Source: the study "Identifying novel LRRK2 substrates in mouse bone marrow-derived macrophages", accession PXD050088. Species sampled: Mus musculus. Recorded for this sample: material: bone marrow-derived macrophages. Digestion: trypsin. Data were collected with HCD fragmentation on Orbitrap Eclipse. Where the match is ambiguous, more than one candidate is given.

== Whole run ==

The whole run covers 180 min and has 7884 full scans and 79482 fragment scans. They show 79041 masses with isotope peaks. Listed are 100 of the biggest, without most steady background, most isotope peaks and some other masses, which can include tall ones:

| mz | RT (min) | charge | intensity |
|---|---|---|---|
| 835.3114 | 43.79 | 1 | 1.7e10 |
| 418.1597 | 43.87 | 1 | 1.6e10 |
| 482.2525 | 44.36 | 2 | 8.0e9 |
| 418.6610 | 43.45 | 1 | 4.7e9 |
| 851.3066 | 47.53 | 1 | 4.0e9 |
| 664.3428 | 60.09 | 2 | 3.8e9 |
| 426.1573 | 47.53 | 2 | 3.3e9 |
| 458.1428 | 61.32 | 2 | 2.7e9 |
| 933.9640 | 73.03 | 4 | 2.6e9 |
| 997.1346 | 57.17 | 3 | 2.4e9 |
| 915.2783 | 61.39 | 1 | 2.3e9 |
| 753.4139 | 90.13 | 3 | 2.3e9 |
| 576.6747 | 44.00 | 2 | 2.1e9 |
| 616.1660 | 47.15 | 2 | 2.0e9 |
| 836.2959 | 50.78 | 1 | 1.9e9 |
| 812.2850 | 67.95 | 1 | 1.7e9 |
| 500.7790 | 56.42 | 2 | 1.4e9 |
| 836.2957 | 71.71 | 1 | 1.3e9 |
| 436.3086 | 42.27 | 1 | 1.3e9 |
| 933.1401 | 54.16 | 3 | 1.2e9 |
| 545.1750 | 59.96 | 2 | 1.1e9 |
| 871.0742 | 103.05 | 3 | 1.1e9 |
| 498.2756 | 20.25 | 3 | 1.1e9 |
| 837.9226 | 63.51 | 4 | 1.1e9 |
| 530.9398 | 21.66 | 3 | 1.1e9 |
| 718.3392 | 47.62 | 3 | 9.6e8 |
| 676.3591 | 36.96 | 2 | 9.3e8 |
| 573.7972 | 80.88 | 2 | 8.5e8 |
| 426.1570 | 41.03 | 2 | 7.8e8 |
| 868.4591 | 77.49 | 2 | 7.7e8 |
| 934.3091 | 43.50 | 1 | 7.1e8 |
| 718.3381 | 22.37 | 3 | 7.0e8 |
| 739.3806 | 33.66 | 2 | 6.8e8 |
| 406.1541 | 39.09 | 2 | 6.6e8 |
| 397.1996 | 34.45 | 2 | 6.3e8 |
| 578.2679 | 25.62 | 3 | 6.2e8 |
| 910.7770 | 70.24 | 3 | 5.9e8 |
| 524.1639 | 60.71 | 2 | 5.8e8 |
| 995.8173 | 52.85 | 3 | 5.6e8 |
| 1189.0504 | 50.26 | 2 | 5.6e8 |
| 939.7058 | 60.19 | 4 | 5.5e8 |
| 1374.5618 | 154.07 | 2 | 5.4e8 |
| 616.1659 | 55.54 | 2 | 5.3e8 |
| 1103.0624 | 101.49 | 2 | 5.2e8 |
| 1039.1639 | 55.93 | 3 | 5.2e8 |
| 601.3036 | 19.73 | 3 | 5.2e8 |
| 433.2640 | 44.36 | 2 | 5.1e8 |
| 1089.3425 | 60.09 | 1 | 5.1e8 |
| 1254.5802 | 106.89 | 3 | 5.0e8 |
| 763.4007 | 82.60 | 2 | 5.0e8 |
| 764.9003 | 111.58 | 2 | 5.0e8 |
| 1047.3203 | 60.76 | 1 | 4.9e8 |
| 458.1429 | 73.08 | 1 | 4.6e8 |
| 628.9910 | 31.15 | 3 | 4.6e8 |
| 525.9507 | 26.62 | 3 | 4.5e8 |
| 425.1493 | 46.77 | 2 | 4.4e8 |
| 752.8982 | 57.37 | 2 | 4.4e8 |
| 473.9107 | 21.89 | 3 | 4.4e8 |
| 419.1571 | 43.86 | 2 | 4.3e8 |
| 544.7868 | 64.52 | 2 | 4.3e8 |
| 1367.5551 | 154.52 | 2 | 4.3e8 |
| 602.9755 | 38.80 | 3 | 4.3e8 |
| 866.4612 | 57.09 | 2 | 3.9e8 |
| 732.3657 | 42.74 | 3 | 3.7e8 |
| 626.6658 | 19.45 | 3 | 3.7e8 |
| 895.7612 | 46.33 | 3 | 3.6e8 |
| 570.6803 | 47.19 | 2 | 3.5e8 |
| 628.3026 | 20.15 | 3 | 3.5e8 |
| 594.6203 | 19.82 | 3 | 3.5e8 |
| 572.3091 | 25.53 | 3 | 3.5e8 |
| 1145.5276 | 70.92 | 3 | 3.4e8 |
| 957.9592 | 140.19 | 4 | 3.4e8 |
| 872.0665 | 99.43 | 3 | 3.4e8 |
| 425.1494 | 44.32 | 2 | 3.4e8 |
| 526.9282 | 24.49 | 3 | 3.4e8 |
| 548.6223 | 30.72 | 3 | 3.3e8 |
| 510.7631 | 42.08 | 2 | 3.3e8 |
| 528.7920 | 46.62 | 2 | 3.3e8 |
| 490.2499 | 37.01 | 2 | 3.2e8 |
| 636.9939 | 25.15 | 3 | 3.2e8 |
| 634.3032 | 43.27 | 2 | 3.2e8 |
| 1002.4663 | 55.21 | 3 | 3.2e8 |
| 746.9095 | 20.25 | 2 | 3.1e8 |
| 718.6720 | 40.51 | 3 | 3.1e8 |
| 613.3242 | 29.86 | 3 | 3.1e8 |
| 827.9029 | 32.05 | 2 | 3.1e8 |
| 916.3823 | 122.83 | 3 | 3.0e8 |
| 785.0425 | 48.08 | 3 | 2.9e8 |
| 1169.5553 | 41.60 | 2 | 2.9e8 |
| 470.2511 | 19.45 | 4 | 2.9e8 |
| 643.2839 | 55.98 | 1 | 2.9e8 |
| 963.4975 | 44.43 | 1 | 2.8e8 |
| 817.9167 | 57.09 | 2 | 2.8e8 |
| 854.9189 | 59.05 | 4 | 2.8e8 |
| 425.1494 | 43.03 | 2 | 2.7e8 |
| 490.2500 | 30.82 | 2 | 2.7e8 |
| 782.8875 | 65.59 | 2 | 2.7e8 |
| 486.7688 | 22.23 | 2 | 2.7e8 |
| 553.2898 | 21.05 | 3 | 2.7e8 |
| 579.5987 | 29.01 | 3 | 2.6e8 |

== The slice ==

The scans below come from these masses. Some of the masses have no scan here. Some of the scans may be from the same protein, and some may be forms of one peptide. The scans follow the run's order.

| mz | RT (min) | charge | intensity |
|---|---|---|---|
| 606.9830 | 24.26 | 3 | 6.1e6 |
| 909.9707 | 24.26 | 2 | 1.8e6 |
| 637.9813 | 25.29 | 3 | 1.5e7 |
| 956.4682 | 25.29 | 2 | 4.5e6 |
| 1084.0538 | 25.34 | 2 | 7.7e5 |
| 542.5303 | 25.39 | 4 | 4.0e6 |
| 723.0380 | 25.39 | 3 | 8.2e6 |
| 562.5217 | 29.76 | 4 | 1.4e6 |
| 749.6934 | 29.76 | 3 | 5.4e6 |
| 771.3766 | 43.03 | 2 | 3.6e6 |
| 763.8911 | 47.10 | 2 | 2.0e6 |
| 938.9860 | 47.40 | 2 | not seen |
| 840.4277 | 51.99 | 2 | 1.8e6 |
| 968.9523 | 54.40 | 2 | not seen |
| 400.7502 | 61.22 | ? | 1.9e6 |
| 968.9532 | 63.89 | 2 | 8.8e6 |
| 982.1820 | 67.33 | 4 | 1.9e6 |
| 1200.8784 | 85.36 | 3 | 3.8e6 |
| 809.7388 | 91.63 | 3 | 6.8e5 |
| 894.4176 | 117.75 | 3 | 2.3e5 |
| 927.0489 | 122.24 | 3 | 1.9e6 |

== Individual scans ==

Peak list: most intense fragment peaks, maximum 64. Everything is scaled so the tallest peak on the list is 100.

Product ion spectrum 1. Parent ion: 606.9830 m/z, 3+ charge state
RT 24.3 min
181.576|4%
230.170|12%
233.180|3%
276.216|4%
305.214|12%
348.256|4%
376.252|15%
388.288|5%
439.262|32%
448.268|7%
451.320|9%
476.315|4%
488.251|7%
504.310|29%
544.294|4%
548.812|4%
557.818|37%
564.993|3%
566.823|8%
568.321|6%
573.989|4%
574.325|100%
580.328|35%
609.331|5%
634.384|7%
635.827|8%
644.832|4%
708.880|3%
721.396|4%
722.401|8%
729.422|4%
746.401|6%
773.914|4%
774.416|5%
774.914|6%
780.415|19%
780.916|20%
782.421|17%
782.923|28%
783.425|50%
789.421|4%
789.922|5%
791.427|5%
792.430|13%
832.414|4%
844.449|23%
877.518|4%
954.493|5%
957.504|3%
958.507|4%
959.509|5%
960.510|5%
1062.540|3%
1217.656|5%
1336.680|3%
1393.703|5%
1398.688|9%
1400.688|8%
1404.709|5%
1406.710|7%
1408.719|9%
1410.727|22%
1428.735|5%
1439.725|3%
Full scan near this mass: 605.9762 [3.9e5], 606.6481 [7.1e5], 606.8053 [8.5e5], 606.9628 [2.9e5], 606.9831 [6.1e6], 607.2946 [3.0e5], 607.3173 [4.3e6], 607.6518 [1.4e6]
Ion assignments: y1 at 451.320, y6^2 at 488.251, b1 at 376.252, b2 at 504.310, b4 at 729.422, b5 at 844.449, b7^2 at 544.294, y4-H3PO4 at 634.384, y6-H3PO4 at 877.518, y6-H3PO4^2 at 439.262, y9-H3PO4 at 1217.656, y9-H3PO4^2 at 609.331, b10-H3PO4^2 at 635.827, a1 at 348.256, a2 at 476.315, precursor-H3PO4^3 at 574.325, tag ion at 305.214
First choice: (tmtpro)-AQPQDSRGGS(ph)K(tmtpro)
Probability correct: 95%
Source protein: Splicing factor 3B subunit 2 (Sf3b2, Q3UJB0)

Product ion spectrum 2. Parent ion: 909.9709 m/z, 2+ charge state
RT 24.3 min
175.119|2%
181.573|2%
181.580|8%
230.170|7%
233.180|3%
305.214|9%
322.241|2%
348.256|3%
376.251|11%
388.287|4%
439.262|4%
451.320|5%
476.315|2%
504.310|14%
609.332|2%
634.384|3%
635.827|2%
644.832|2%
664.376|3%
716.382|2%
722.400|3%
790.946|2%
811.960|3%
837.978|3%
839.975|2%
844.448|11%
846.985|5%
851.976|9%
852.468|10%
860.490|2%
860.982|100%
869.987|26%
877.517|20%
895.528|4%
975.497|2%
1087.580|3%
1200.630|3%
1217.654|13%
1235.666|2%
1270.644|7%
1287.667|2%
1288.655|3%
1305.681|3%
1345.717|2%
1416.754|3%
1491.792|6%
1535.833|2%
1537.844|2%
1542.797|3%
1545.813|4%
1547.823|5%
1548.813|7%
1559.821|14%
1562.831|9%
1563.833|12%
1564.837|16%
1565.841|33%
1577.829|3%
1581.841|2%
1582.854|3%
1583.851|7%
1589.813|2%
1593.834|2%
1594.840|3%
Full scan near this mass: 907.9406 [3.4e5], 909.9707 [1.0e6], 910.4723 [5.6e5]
Same neutral mass as scan 1, in a different charge state and at about the same time. Shared peaks include scan 1's b1, b2, b5 and y1.
Ion assignments: y1 at 451.320, y6 at 975.497, b1 at 376.251, b2 at 504.310, b5 at 844.448, b7 at 1087.580, y4-H3PO4 at 634.384, y6-H3PO4 at 877.517, y6-H3PO4^2 at 439.262, y9-H3PO4 at 1217.654, y9-H3PO4^2 at 609.332, y10-H3PO4 at 1345.717, b10-H3PO4 at 1270.644, b10-H3PO4^2 at 635.827, a1 at 348.256, a2 at 476.315, precursor-H3PO4^2 at 860.982, tag ion at 305.214
First choice: (tmtpro)-AQPQDSRGGS(ph)K(tmtpro)
Probability correct: 95%
Source protein: Splicing factor 3B subunit 2 (Sf3b2, Q3UJB0)

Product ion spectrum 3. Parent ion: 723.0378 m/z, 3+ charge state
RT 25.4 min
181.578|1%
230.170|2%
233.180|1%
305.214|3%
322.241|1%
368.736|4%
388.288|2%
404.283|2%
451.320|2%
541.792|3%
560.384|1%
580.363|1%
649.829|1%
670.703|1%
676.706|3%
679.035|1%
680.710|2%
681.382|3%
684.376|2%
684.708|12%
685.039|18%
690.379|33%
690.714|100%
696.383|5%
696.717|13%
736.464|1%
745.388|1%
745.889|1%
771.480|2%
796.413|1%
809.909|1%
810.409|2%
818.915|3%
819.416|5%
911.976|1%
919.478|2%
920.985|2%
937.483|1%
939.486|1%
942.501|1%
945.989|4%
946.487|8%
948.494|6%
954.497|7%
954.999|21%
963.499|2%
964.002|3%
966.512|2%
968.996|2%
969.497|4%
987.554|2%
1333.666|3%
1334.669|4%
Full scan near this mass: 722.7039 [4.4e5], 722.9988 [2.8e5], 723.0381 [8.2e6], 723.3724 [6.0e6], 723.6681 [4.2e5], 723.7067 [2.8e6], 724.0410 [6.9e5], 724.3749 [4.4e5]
Ion assignments: y1 at 451.320, y2 at 580.363, y3 at 736.464, y3^2 at 368.736, y7^2 at 541.792, y9^2 at 649.829, b1 at 404.283, b2 at 560.384, b5-H3PO4 at 771.480, b7-H3PO4 at 987.554, b11-H3PO4 at 1333.666, b12-H3PO4^2 at 745.388, b13-H3PO4^2 at 809.909, precursor-H3PO4^3 at 690.379, tag ion at 305.214, b12-H3PO4^2 isotope at 745.889, b13-H3PO4^2 isotope at 810.409, b11-H3PO4 isotope at 1334.669
First choice: (tmtpro)-VRAAS(ph)SESSGDREK(tmtpro)
Probability correct: 90%
Close rivals: (tmtpro)-VRAASS(ph)ESSGDREK(tmtpro), probability 5%
Source protein: Splicing factor 3B subunit 2 (Sf3b2, Q3UJB0)

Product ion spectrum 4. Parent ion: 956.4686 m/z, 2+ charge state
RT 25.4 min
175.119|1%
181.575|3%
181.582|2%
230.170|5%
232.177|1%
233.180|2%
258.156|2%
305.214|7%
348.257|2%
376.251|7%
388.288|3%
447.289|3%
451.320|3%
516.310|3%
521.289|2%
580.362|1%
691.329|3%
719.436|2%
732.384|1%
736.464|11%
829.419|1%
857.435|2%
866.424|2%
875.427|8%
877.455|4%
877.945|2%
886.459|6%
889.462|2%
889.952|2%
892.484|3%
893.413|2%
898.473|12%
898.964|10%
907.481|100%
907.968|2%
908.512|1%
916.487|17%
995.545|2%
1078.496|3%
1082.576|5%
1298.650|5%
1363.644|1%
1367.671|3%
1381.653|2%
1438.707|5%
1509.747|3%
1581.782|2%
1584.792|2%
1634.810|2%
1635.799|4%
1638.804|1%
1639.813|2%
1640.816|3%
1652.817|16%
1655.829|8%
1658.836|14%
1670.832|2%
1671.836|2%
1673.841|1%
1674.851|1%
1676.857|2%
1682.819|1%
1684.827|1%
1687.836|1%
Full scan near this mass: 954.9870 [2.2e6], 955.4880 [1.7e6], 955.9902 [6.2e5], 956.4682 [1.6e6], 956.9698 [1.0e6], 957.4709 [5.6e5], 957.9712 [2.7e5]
Compared with scan 3, this peptide measures about 255.17 Da lighter. Shared peaks include scan 3's y1, y2 and y3.
Ion assignments: y1 at 451.320, y2 at 580.362, y3 at 736.464, y5 at 908.512, y6 at 995.545, y7 at 1082.576, y9 at 1298.650, b1 at 376.251, b2 at 447.289, y3-NH3 at 719.436, y10-H3PO4 at 1367.671, y11-H3PO4 at 1438.707, b3-H3PO4 at 516.310, b5-H3PO4 at 732.384, b9-H3PO4 at 1078.496, b11-H3PO4 at 1363.644, a1 at 348.257, precursor-H3PO4^2 at 907.481, tag ion at 305.214
First choice: (tmtpro)-AAS(ph)SESSGDREK(tmtpro)
Probability correct: 98%
Source protein: Splicing factor 3B subunit 2 (Sf3b2, Q3UJB0)

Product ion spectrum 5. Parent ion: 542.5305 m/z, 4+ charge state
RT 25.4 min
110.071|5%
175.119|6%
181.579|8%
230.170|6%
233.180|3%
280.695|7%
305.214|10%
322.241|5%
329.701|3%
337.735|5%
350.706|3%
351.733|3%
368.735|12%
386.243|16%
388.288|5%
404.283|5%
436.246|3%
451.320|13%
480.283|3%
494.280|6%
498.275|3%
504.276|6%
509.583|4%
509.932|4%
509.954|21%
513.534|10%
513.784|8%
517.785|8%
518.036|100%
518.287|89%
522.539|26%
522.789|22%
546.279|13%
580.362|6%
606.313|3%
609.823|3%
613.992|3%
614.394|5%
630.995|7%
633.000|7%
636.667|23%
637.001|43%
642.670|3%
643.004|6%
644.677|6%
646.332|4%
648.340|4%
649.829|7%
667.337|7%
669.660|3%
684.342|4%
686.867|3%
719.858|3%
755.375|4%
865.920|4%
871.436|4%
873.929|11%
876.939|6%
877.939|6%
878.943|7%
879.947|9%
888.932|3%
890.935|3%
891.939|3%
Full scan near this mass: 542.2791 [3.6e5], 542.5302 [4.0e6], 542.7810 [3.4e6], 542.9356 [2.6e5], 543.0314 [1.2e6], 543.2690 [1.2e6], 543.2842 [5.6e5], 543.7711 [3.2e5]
The same neutral mass as scan 3, in a different charge state and at about the same time. Shared peaks include that scan's b1, y1, y2, y3^2 and y9^2.
Ion assignments: y1 at 451.320, y2 at 580.362, y3^2 at 368.735, y6^2 at 498.275, y8^2 at 606.313, y9^2 at 649.829, b1 at 404.283, b2^2 at 280.695, b4^2 at 351.733, y10-H3PO4^2 at 684.342, y11-H3PO4^2 at 719.858, y12-H3PO4^2 at 755.375, b3-NH3 at 614.394, b5-H3PO4^2 at 386.243, b7-H3PO4^2 at 494.280, b10-H3PO4^2 at 609.823, b11-H3PO4^2 at 667.337, precursor-H3PO4^4 at 518.036, tag ion at 305.214, precursor-H3PO4^4 isotope at 518.287
First choice: (tmtpro)-VRAAS(ph)SESSGDREK(tmtpro)
Probability correct: 98%
Source protein: Splicing factor 3B subunit 2 (Sf3b2, Q3UJB0)

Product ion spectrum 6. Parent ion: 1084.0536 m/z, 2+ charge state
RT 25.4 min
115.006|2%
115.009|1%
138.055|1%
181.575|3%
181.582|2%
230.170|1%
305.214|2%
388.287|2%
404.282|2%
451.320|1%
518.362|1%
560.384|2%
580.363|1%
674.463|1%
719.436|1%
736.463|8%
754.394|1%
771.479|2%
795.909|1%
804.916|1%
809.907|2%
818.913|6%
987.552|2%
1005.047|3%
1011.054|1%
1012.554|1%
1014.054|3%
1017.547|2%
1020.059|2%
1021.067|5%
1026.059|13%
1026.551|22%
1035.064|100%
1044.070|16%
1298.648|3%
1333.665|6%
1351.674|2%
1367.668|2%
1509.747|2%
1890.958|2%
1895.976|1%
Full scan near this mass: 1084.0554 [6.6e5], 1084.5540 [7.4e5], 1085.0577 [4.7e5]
Same neutral mass as scan 5, at another charge and at about the same time. The peaks in common include that scan's b1, y1 and y2.
Ion assignments: y1 at 451.320, y2 at 580.363, y3 at 736.463, y9 at 1298.648, b1 at 404.282, b2 at 560.384, y3-NH3 at 719.436, y10-H3PO4 at 1367.668, y12-H3PO4 at 1509.747, b5-H3PO4 at 771.479, b7-H3PO4 at 987.552, b11-H3PO4 at 1333.665, b13-H3PO4^2 at 809.907, precursor-H3PO4^2 at 1035.064, tag ion at 305.214
First choice: (tmtpro)-VRAAS(ph)SESSGDREK(tmtpro)
Probability correct: 95%
Source protein: Splicing factor 3B subunit 2 (Sf3b2, Q3UJB0)

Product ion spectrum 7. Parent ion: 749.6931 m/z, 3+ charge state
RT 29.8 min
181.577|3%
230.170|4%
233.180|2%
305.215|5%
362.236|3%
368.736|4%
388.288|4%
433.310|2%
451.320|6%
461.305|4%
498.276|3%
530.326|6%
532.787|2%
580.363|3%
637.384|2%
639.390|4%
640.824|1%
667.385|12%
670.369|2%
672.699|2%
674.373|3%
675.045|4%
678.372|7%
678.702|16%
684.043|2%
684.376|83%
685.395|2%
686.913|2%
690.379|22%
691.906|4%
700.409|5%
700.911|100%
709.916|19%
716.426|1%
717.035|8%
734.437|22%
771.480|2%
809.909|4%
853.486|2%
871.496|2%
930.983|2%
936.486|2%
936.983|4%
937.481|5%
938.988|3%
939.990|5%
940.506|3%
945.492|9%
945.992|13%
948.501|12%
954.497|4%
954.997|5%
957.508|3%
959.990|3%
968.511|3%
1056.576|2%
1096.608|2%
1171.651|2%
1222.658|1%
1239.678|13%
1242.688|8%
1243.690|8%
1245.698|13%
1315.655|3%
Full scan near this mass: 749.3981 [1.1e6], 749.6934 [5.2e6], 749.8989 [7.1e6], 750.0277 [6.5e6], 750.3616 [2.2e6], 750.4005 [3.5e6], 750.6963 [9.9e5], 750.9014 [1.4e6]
Compared with scan 5, this peptide measures about 79.96 Da heavier. Recurring here: scan 5's y1, y2, y3^2 and y6^2.
Ion assignments: y1 at 451.320, y2 at 580.363, y3^2 at 368.736, y6^2 at 498.276, y1-H2O at 433.310, y7-H3PO4^2 at 532.787, y9-H3PO4^2 at 640.824, b5-H3PO4 at 771.480, precursor-H3PO4^3 at 717.035, tag ion at 305.215
First choice: (tmtpro)-VRAAS(ph)SES(ph)SGDREK(tmtpro)
Probability correct: 70%
Close rivals: (tmtpro)-VRAAS(ph)SESS(ph)GDREK(tmtpro), probability 5%; (tmtpro)-VRAAS(ph)S(ph)ESSGDREK(tmtpro), probability 5%
Source protein: Splicing factor 3B subunit 2 (Sf3b2, Q3UJB0)

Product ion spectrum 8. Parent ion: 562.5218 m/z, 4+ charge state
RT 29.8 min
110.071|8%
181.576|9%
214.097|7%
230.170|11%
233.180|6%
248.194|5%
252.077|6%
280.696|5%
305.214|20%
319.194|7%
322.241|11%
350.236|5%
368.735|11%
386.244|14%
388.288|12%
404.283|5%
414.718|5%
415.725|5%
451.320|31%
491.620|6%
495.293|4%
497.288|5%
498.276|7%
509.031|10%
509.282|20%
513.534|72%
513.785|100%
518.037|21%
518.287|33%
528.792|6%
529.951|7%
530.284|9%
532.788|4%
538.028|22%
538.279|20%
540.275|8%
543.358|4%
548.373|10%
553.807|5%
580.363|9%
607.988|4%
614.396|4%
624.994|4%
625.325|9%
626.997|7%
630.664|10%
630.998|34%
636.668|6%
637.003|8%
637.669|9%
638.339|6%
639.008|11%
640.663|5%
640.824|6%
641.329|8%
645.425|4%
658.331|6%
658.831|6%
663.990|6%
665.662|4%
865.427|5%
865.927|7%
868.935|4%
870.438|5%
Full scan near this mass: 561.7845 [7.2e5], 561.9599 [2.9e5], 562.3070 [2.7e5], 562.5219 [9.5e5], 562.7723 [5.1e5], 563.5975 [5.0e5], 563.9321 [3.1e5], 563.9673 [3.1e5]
Relative to scan 5, the neutral mass is about 79.97 Da heavier. Shared peaks include scan 5's b1, b2^2, y1, y2, y3^2 and y6^2.
Ion assignments: y1 at 451.320, y2 at 580.363, y3^2 at 368.735, y6^2 at 498.276, b1 at 404.283, b2^2 at 280.696, y7-H3PO4^2 at 532.788, y9-H3PO4^2 at 640.824, b2-NH3 at 543.358, b3-NH3 at 614.396, b5-H3PO4^2 at 386.244, precursor-H3PO4^4 at 538.028, tag ion at 305.214, precursor-H3PO4^4 isotope at 538.279, y9-H3PO4^2 isotope at 641.329
First choice: (tmtpro)-VRAAS(ph)SES(ph)SGDREK(tmtpro)
Probability correct: 80%
Close rivals: (tmtpro)-VRAAS(ph)S(ph)ESSGDREK(tmtpro), probability 10%; (tmtpro)-VRAAS(ph)SESS(ph)GDREK(tmtpro), probability 10%
Source protein: Splicing factor 3B subunit 2 (Sf3b2, Q3UJB0)

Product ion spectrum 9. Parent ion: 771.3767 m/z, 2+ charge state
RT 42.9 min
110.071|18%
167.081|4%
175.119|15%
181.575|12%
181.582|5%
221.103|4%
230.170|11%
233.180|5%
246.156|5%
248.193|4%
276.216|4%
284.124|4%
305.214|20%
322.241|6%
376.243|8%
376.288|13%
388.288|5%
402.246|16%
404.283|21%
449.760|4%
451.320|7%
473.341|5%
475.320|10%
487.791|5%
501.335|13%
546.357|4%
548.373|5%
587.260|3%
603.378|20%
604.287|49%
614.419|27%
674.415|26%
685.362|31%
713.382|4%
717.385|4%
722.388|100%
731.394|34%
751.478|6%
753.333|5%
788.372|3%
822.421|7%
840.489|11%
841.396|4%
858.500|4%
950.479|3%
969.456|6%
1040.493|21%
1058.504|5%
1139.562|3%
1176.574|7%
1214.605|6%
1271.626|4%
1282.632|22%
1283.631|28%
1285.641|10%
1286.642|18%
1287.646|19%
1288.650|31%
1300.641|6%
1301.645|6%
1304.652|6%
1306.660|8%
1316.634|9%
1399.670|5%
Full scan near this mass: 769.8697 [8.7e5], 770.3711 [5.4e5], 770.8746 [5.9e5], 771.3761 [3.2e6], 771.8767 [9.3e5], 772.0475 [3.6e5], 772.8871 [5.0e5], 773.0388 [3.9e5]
Ion assignments: y1 at 175.119, y2 at 246.156, y5 at 604.287, b1 at 404.283, b2 at 475.320, b3 at 603.378, b4 at 674.415, y5-NH3 at 587.260, y8-H3PO4 at 841.396, y9-H3PO4 at 969.456, y10-H3PO4 at 1040.493, b6-H3PO4 at 840.489, a1 at 376.288, precursor-H3PO4^2 at 722.388, tag ion at 305.214
First choice: (tmtpro)-VAQAPS(ph)PC(cam)TAR
Probability correct: 99%
Source protein: AF4/FMR2 family member 1 (Aff1, O88573)

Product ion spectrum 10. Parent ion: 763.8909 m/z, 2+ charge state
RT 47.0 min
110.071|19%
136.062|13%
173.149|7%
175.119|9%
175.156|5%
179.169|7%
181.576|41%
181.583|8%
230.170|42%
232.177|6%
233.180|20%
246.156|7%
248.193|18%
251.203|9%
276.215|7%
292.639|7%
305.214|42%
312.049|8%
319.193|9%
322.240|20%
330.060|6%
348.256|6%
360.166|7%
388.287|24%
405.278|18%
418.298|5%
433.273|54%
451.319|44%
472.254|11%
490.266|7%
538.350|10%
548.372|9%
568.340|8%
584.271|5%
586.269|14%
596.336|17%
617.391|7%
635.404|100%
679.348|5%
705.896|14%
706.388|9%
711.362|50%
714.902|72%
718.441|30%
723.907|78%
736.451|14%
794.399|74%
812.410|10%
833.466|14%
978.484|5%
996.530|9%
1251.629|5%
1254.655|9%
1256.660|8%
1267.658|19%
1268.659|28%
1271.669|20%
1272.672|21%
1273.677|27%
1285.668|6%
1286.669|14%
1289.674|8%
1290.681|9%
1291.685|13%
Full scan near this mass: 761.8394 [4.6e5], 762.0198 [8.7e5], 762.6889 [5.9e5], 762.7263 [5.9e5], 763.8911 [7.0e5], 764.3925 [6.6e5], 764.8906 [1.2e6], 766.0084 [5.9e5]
Ion assignments: y1 at 451.319, y2 at 538.350, y3 at 635.404, b1 at 433.273, b2 at 596.336, b3 at 711.362, y3-H2O at 617.391, y4-H3PO4 at 718.441, y5-H3PO4 at 833.466, y6-H3PO4 at 996.530, b4-H3PO4 at 794.399, b6-H3PO4 at 978.484, a1 at 405.278, a2 at 568.340, precursor-H3PO4^2 at 714.902, tag ion at 305.214
First choice: (tmtpro)-QYDT(ph)PSK(tmtpro)
Probability correct: 99%
Source protein: AF4/FMR2 family member 1 (Aff1, O88573)

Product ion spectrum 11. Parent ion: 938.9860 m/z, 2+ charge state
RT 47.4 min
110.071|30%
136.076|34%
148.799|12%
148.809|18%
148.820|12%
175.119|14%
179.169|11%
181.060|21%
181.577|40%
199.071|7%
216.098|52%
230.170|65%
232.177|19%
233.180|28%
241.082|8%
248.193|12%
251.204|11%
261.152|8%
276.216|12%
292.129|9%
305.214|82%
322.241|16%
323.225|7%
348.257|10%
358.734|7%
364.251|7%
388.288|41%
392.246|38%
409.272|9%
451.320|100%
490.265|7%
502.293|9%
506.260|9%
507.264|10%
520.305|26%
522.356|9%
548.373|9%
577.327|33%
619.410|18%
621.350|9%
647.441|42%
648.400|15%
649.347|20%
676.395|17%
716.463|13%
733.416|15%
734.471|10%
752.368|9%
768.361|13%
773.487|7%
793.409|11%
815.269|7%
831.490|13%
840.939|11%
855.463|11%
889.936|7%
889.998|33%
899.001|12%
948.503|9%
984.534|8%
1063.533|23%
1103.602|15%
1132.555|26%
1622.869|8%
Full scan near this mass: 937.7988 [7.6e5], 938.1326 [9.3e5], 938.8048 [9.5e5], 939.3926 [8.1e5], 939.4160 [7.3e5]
Ion assignments: y1 at 451.320, y3 at 647.441, b1 at 392.246, b2 at 520.305, b3 at 577.327, b4 at 676.395, b5 at 733.416, b7 at 948.503, b8 at 1063.533, y4-H3PO4 at 716.463, y5-H3PO4 at 831.490, y8-H3PO4 at 1103.602, b2-H2O at 502.293, b9-H3PO4 at 1132.555, a1 at 364.251, a4 at 648.400, precursor-H3PO4^2 at 889.998, tag ion at 305.214
First choice: (tmtpro)-SQGVGSQDS(ph)PVK(tmtpro)
Probability correct: 99%
Source protein: Centrosomal protein of 152 kDa (Cep152, A2AUM9)

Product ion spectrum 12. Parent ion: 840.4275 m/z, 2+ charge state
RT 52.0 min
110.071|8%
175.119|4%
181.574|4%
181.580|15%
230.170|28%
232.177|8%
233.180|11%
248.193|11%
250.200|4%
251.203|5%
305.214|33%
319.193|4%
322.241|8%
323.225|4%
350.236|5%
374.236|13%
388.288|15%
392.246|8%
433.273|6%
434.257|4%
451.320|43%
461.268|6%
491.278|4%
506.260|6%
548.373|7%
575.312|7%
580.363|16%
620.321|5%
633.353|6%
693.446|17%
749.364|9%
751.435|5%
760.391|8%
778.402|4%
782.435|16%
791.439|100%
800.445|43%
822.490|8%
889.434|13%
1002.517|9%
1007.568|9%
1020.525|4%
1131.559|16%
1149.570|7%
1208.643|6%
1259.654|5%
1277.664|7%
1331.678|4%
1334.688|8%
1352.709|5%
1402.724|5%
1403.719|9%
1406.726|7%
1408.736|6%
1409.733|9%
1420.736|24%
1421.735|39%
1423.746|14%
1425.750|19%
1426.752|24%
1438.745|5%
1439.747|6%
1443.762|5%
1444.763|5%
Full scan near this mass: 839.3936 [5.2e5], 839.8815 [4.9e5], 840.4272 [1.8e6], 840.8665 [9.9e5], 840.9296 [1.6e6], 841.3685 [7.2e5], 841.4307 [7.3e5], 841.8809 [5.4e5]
Ion assignments: y1 at 451.320, y2 at 580.363, y3 at 693.446, y4 at 822.490, y6 at 1007.568, y8 at 1208.643, b2-H3PO4 at 461.268, b3-H3PO4 at 575.312, b5-H3PO4 at 760.391, b6-H3PO4 at 889.434, b7-H3PO4 at 1002.517, b8-H3PO4 at 1131.559, precursor-H3PO4^2 at 791.439, tag ion at 305.214
First choice: (tmtpro)-S(ph)SNGQELEK(tmtpro)
Probability correct: 80%
Close rivals: (tmtpro)-SS(ph)NGQELEK(tmtpro), probability 15%
Source protein: E3 ubiquitin-protein ligase HUWE1 (Huwe1, Q7TMY8)

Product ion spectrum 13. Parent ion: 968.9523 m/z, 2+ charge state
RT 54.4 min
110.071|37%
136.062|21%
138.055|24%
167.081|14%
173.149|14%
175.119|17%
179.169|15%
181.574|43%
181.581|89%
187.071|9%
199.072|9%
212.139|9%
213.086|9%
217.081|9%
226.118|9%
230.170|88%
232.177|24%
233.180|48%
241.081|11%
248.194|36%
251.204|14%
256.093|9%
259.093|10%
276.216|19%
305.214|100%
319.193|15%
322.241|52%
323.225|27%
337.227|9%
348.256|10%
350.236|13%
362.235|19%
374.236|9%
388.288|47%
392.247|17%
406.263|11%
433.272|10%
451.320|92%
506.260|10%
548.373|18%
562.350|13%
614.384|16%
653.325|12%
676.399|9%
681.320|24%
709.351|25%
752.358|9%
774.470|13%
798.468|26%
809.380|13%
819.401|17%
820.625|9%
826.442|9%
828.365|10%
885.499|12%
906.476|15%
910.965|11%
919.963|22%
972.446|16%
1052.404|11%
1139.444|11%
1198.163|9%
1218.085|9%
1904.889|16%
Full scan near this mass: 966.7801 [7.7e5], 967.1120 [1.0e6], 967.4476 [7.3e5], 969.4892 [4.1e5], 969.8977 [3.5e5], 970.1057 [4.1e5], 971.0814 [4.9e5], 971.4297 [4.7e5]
Ion assignments: y1 at 451.320, y2 at 614.384, y4 at 798.468, y5 at 885.499, b1 at 392.247, b3 at 681.320, b4 at 752.358, b5 at 809.380, b6 at 1052.404, b7 at 1139.444, a3 at 653.325, precursor-H3PO4^2 at 919.963, tag ion at 305.214
First choice: (tmtpro)-SC(cam)EAGY(ph)SPSYK(tmtpro)
Probability correct: 75%
Close rivals: (tmtpro)-SC(cam)EAGYS(ph)PSYK(tmtpro), probability 25%
Source protein: Cathepsin B (Ctsb, P10605)

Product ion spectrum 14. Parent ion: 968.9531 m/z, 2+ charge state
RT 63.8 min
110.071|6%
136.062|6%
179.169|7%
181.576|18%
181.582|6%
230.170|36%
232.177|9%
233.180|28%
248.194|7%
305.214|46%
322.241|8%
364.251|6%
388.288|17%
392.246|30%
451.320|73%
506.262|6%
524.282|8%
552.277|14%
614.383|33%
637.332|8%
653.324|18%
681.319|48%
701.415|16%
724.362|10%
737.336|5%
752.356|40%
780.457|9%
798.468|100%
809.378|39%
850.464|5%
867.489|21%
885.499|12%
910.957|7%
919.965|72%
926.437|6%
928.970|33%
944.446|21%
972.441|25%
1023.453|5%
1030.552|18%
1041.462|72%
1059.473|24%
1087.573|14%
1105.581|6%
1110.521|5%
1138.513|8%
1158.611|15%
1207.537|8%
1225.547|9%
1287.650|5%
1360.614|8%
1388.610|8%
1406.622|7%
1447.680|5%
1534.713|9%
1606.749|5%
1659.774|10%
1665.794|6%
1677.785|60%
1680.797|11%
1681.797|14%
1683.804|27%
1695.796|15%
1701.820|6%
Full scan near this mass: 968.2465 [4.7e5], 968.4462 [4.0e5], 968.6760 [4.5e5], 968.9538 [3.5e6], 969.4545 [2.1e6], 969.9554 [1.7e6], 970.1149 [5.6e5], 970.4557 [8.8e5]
Ion assignments: y1 at 451.320, y2 at 614.383, y3 at 701.415, y4 at 798.468, b1 at 392.246, b2 at 552.277, b3 at 681.319, b4 at 752.356, b5 at 809.378, b6 at 972.441, y4-H2O at 780.457, y5-H3PO4 at 867.489, y6-H3PO4 at 1030.552, y6-H2O at 1110.521, y7-H3PO4 at 1087.573, y8-H3PO4 at 1158.611, y9-H3PO4 at 1287.650, y10-H3PO4 at 1447.680, b7-H3PO4 at 1041.462, b8-H3PO4 at 1138.513, b9-H3PO4 at 1225.547, b10-H3PO4 at 1388.610, a1 at 364.251, a2 at 524.282, a3 at 653.324, a4 at 724.362, a6 at 944.446, precursor-H3PO4^2 at 919.965, tag ion at 305.214
First choice: (tmtpro)-SC(cam)EAGYS(ph)PSYK(tmtpro)
Probability correct: 99%
Source protein: Cathepsin B (Ctsb, P10605)

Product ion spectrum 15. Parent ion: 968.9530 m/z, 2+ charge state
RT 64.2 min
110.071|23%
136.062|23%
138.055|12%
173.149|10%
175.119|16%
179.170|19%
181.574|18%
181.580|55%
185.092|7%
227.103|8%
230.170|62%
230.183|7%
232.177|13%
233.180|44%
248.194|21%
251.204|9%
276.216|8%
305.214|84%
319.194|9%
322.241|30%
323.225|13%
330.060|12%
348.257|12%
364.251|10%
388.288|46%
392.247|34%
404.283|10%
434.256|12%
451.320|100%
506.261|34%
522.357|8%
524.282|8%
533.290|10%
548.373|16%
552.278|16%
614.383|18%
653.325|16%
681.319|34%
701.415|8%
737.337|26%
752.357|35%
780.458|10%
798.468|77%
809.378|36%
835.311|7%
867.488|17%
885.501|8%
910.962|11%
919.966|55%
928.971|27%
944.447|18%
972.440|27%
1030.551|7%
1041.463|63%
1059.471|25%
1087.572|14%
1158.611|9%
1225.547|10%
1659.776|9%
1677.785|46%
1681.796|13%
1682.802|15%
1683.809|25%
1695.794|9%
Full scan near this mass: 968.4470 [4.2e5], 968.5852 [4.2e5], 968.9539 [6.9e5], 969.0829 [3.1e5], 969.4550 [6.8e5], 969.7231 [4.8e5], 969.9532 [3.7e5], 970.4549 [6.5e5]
Same precursor as scan 14 and at about the same time. The peaks in common include that scan's b3, b4, b5, b6, y1, y2, y3 and y4.
Ion assignments: y1 at 451.320, y2 at 614.383, y3 at 701.415, y4 at 798.468, b1 at 392.247, b2 at 552.278, b3 at 681.319, b4 at 752.357, b5 at 809.378, b6 at 972.440, y4-H2O at 780.458, y5-H3PO4 at 867.488, y6-H3PO4 at 1030.551, y7-H3PO4 at 1087.572, y8-H3PO4 at 1158.611, b7-H3PO4 at 1041.463, b9-H3PO4 at 1225.547, a1 at 364.251, a2 at 524.282, a3 at 653.325, a6 at 944.447, precursor-H3PO4^2 at 919.966, int(PS) at 185.092, tag ion at 305.214
First choice: (tmtpro)-SC(cam)EAGYS(ph)PSYK(tmtpro)
Probability correct: 99%
Source protein: Cathepsin B (Ctsb, P10605)

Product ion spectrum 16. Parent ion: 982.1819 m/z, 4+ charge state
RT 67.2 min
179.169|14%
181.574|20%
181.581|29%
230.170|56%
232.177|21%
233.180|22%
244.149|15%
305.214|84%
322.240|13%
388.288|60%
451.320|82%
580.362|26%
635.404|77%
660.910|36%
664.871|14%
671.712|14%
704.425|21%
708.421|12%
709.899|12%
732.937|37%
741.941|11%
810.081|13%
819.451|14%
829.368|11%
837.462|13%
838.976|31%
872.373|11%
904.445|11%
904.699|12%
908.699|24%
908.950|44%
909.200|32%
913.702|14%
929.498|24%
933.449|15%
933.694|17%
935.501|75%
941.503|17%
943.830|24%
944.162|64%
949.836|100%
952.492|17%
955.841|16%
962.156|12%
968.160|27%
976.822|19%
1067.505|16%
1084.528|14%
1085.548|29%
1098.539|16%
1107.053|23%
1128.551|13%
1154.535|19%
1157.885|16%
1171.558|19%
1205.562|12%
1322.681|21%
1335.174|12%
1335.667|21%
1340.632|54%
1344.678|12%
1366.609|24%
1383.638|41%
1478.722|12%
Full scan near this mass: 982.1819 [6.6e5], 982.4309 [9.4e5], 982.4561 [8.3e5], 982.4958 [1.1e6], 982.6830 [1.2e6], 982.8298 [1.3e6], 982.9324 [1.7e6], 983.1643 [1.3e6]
Ion assignments: y1 at 451.320, y2 at 580.362, y3 at 708.421, y4 at 837.462, y5 at 952.492, b6^2 at 664.871, b9^3 at 671.712, y4-H2O at 819.451, tag ion at 305.214
First choice: (tmtpro)-K(tmtpro)GFEEEHK(tmtpro)DS(ph)DDDS(ph)S(ph)DDEQEK(tmtpro)
Probability correct: 80%
Source protein: Splicing factor 3B subunit 2 (Sf3b2, Q3UJB0), if the peptide is right

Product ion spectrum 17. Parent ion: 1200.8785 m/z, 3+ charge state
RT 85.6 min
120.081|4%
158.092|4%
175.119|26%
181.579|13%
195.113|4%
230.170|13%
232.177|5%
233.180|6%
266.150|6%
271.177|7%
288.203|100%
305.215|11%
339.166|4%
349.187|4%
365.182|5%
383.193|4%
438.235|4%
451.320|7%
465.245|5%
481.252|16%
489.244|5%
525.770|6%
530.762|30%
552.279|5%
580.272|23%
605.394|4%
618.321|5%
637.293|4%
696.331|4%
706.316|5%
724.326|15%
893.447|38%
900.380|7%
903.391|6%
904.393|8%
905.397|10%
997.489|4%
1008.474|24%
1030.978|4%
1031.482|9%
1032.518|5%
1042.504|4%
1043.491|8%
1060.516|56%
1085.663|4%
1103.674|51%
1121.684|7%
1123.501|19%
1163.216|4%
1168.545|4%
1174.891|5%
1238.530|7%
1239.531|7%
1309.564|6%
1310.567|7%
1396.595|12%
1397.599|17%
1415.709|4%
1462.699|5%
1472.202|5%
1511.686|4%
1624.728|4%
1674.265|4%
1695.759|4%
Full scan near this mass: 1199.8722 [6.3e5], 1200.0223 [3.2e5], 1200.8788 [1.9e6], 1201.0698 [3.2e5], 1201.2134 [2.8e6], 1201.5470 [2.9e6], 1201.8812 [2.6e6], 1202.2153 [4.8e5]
Ion assignments: y1 at 175.119, y2 at 288.203, y5 at 618.321, y7 at 893.447, y8 at 1008.474, y9 at 1123.501, y10 at 1238.530, y11 at 1309.564, y12 at 1396.595, y19^2 at 1030.978, b1 at 465.245, b2 at 580.272, b3 at 637.293, b4 at 724.326, b6^2 at 489.244, y1-NH3 at 158.092, y2-NH3 at 271.177, y6-NH3^2 at 365.182, b4-H2O at 706.316, b7-H3PO4 at 1060.516, b7-H3PO4^2 at 530.762, b17-H3PO4^2 at 997.489, a2 at 552.279, a4 at 696.331, int(PP) at 195.113, int(PPA) at 266.150, int(PPST) at 383.193, int(PPATA) at 438.235, immonium F at 120.081, tag ion at 305.215, y19^2 isotope at 1031.482, y10 isotope at 1239.531, y11 isotope at 1310.567, y12 isotope at 1397.599
First choice: (tmtpro)-C(cam)DGSPRT(ph)PPSTPPATANLSADDDFQNTDLR
Probability correct: 90%
Source protein: Deoxynucleoside triphosphate triphosphohydrolase SAMHD1 (Samhd1, Q60710)

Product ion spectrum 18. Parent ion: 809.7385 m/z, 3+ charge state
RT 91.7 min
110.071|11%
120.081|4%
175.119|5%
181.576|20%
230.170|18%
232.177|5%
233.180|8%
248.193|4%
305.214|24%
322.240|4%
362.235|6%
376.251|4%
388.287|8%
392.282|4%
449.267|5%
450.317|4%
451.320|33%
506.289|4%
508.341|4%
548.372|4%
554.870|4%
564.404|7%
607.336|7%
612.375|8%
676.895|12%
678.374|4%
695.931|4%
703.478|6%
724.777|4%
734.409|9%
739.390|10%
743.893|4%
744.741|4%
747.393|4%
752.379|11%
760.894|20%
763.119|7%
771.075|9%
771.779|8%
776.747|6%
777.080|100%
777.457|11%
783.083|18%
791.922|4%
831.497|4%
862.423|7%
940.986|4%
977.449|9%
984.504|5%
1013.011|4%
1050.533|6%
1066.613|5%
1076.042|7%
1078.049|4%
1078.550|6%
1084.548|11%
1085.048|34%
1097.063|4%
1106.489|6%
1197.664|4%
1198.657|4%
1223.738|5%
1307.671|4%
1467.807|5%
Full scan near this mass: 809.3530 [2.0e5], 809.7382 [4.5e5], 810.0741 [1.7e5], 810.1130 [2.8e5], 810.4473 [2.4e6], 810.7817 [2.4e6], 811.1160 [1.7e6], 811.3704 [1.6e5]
Ion assignments: y1 at 451.320, y2 at 564.404, y7 at 1223.738, y7^2 at 612.375, y8^2 at 676.895, y9 at 1467.807, y9^2 at 734.409, y10^2 at 791.922, b1 at 362.235, b2 at 449.267, b3 at 506.289, b4 at 607.336, b5 at 678.374, y3-NH3 at 703.478, y14-H3PO4^2 at 940.986, y15-H3PO4^2 at 984.504, b6-H3PO4 at 747.393, b7-H3PO4 at 862.423, b8-H3PO4 at 977.449, b9-H3PO4 at 1106.489, precursor-H3PO4^3 at 777.080, immonium F at 120.081, tag ion at 305.214
First choice: (tmtpro)-GSGTAS(ph)DDEFENLRIK(tmtpro)
Probability correct: 99%
Source protein: E3 ubiquitin-protein ligase HUWE1 (Huwe1, Q7TMY8)

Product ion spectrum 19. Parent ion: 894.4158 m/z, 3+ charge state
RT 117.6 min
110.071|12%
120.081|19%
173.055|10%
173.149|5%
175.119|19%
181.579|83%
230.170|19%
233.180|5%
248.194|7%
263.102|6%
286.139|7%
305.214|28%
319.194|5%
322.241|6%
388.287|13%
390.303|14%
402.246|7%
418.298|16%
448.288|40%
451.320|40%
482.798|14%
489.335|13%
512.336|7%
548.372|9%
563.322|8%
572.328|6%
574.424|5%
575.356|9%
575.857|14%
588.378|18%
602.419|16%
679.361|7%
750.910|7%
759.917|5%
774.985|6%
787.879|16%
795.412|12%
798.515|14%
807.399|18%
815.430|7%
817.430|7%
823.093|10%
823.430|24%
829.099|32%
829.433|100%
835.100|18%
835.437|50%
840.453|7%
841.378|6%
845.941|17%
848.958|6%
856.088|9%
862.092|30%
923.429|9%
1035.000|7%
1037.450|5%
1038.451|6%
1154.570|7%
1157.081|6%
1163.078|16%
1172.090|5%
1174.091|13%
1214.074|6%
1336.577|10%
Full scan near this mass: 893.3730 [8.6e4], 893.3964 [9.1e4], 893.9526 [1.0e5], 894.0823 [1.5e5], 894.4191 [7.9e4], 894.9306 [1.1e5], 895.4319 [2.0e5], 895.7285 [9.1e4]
Ion assignments: y1 at 175.119, y3 at 402.246, y6 at 807.399, y8 at 1037.450, b1 at 418.298, b2 at 489.335, b3 at 602.419, b7^2 at 512.336, b9-H3PO4^2 at 575.356, a1 at 390.303, a3 at 574.424, immonium F at 120.081, tag ion at 305.214, b9-H3PO4^2 isotope at 575.857, y8 isotope at 1038.451
First choice: (tmtpro)-IALPAPRGS(ph)GTAS(ph)DDEFENLR isolated at M+1
Probability correct: 75%
Close rivals: (tmtpro)-IALPAPRGS(ph)GT(ph)ASDDEFENLR isolated at M+1, probability 10%
Source protein: E3 ubiquitin-protein ligase HUWE1 (Huwe1, Q7TMY8)

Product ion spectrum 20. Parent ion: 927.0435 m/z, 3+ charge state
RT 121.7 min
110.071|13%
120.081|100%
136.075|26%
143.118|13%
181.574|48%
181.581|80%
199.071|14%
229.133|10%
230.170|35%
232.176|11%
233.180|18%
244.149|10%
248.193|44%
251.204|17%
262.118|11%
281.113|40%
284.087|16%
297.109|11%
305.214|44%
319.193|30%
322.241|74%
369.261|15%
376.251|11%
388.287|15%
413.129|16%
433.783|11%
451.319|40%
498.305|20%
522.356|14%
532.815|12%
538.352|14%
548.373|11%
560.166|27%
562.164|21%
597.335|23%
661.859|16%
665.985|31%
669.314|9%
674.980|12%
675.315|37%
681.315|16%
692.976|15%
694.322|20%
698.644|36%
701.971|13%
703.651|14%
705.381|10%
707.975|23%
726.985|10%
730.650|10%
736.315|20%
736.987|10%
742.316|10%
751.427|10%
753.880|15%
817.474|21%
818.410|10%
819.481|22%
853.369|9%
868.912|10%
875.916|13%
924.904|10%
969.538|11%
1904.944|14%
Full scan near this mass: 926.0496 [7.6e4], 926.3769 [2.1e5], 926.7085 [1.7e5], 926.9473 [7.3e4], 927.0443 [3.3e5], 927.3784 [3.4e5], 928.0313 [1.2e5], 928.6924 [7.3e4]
Ion assignments: none made
First choice: not identified

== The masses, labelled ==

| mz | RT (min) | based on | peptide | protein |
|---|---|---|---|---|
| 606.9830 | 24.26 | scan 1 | (tmtpro)-AQPQDSRGGS(ph)K(tmtpro) | Sf3b2 |
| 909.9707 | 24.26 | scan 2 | (tmtpro)-AQPQDSRGGS(ph)K(tmtpro) | Sf3b2 |
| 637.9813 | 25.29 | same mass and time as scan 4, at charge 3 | (tmtpro)-AAS(ph)SESSGDREK(tmtpro) | Sf3b2 |
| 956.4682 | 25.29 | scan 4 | (tmtpro)-AAS(ph)SESSGDREK(tmtpro) | Sf3b2 |
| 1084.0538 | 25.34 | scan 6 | (tmtpro)-VRAAS(ph)SESSGDREK(tmtpro) | Sf3b2 |
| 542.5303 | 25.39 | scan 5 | (tmtpro)-VRAAS(ph)SESSGDREK(tmtpro) | Sf3b2 |
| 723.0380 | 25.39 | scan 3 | (tmtpro)-VRAAS(ph)SESSGDREK(tmtpro) (site uncertain) | Sf3b2 |
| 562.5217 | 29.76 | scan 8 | (tmtpro)-VRAAS(ph)SES(ph)SGDREK(tmtpro) (site uncertain) | Sf3b2 |
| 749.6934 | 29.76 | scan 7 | (tmtpro)-VRAAS(ph)SES(ph)SGDREK(tmtpro) (site uncertain) | Sf3b2 |
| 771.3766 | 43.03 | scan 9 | (tmtpro)-VAQAPS(ph)PC(cam)TAR | Aff1 |
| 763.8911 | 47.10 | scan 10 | (tmtpro)-QYDT(ph)PSK(tmtpro) | Aff1 |
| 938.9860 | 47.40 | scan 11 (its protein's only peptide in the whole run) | (tmtpro)-SQGVGSQDS(ph)PVK(tmtpro) | Cep152 (rests on one peptide) |
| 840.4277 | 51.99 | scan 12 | (tmtpro)-S(ph)SNGQELEK(tmtpro) (site uncertain) | Huwe1 |
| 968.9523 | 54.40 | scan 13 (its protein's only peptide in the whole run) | (tmtpro)-SC(cam)EAGY(ph)SPSYK(tmtpro) (site uncertain) | Ctsb (rests on one peptide) |
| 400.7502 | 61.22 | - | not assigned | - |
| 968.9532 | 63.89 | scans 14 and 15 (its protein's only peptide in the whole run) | (tmtpro)-SC(cam)EAGYS(ph)PSYK(tmtpro) | Ctsb (rests on one peptide) |
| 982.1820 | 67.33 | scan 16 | (tmtpro)-K(tmtpro)GFEEEHK(tmtpro)DS(ph)DDDS(ph)S(ph)DDEQEK(tmtpro) (uncertain) | Sf3b2, if the peptide is right |
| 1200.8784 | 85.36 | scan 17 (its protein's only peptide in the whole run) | (tmtpro)-C(cam)DGSPRT(ph)PPSTPPATANLSADDDFQNTDLR | Samhd1 (rests on one peptide) |
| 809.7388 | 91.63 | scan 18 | (tmtpro)-GSGTAS(ph)DDEFENLRIK(tmtpro) | Huwe1 |
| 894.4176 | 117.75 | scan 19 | (tmtpro)-IALPAPRGS(ph)GTAS(ph)DDEFENLR isolated at M+1 (site uncertain) | Huwe1 |
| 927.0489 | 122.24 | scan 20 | not assigned | - |

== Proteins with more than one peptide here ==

- Scans 1, 2, 3, 4, 5, 6, 7 and 8: 3 peptides of Splicing factor 3B subunit 2 (Sf3b2, Q3UJB0). These scans cover residues 322-335 and 861-871 of its 878 residues. Scan 16 may belong here too.
- Scans 9 and 10: 2 peptides of AF4/FMR2 family member 1 (Aff1, O88573). These scans cover residues 390-396 and 1091-1101 of its 1216 residues.
- Scans 12, 18 and 19: 3 peptides of E3 ubiquitin-protein ligase HUWE1 (Huwe1, Q7TMY8). These scans cover residues 1694-1702 and 1895-1917 of its 4377 residues.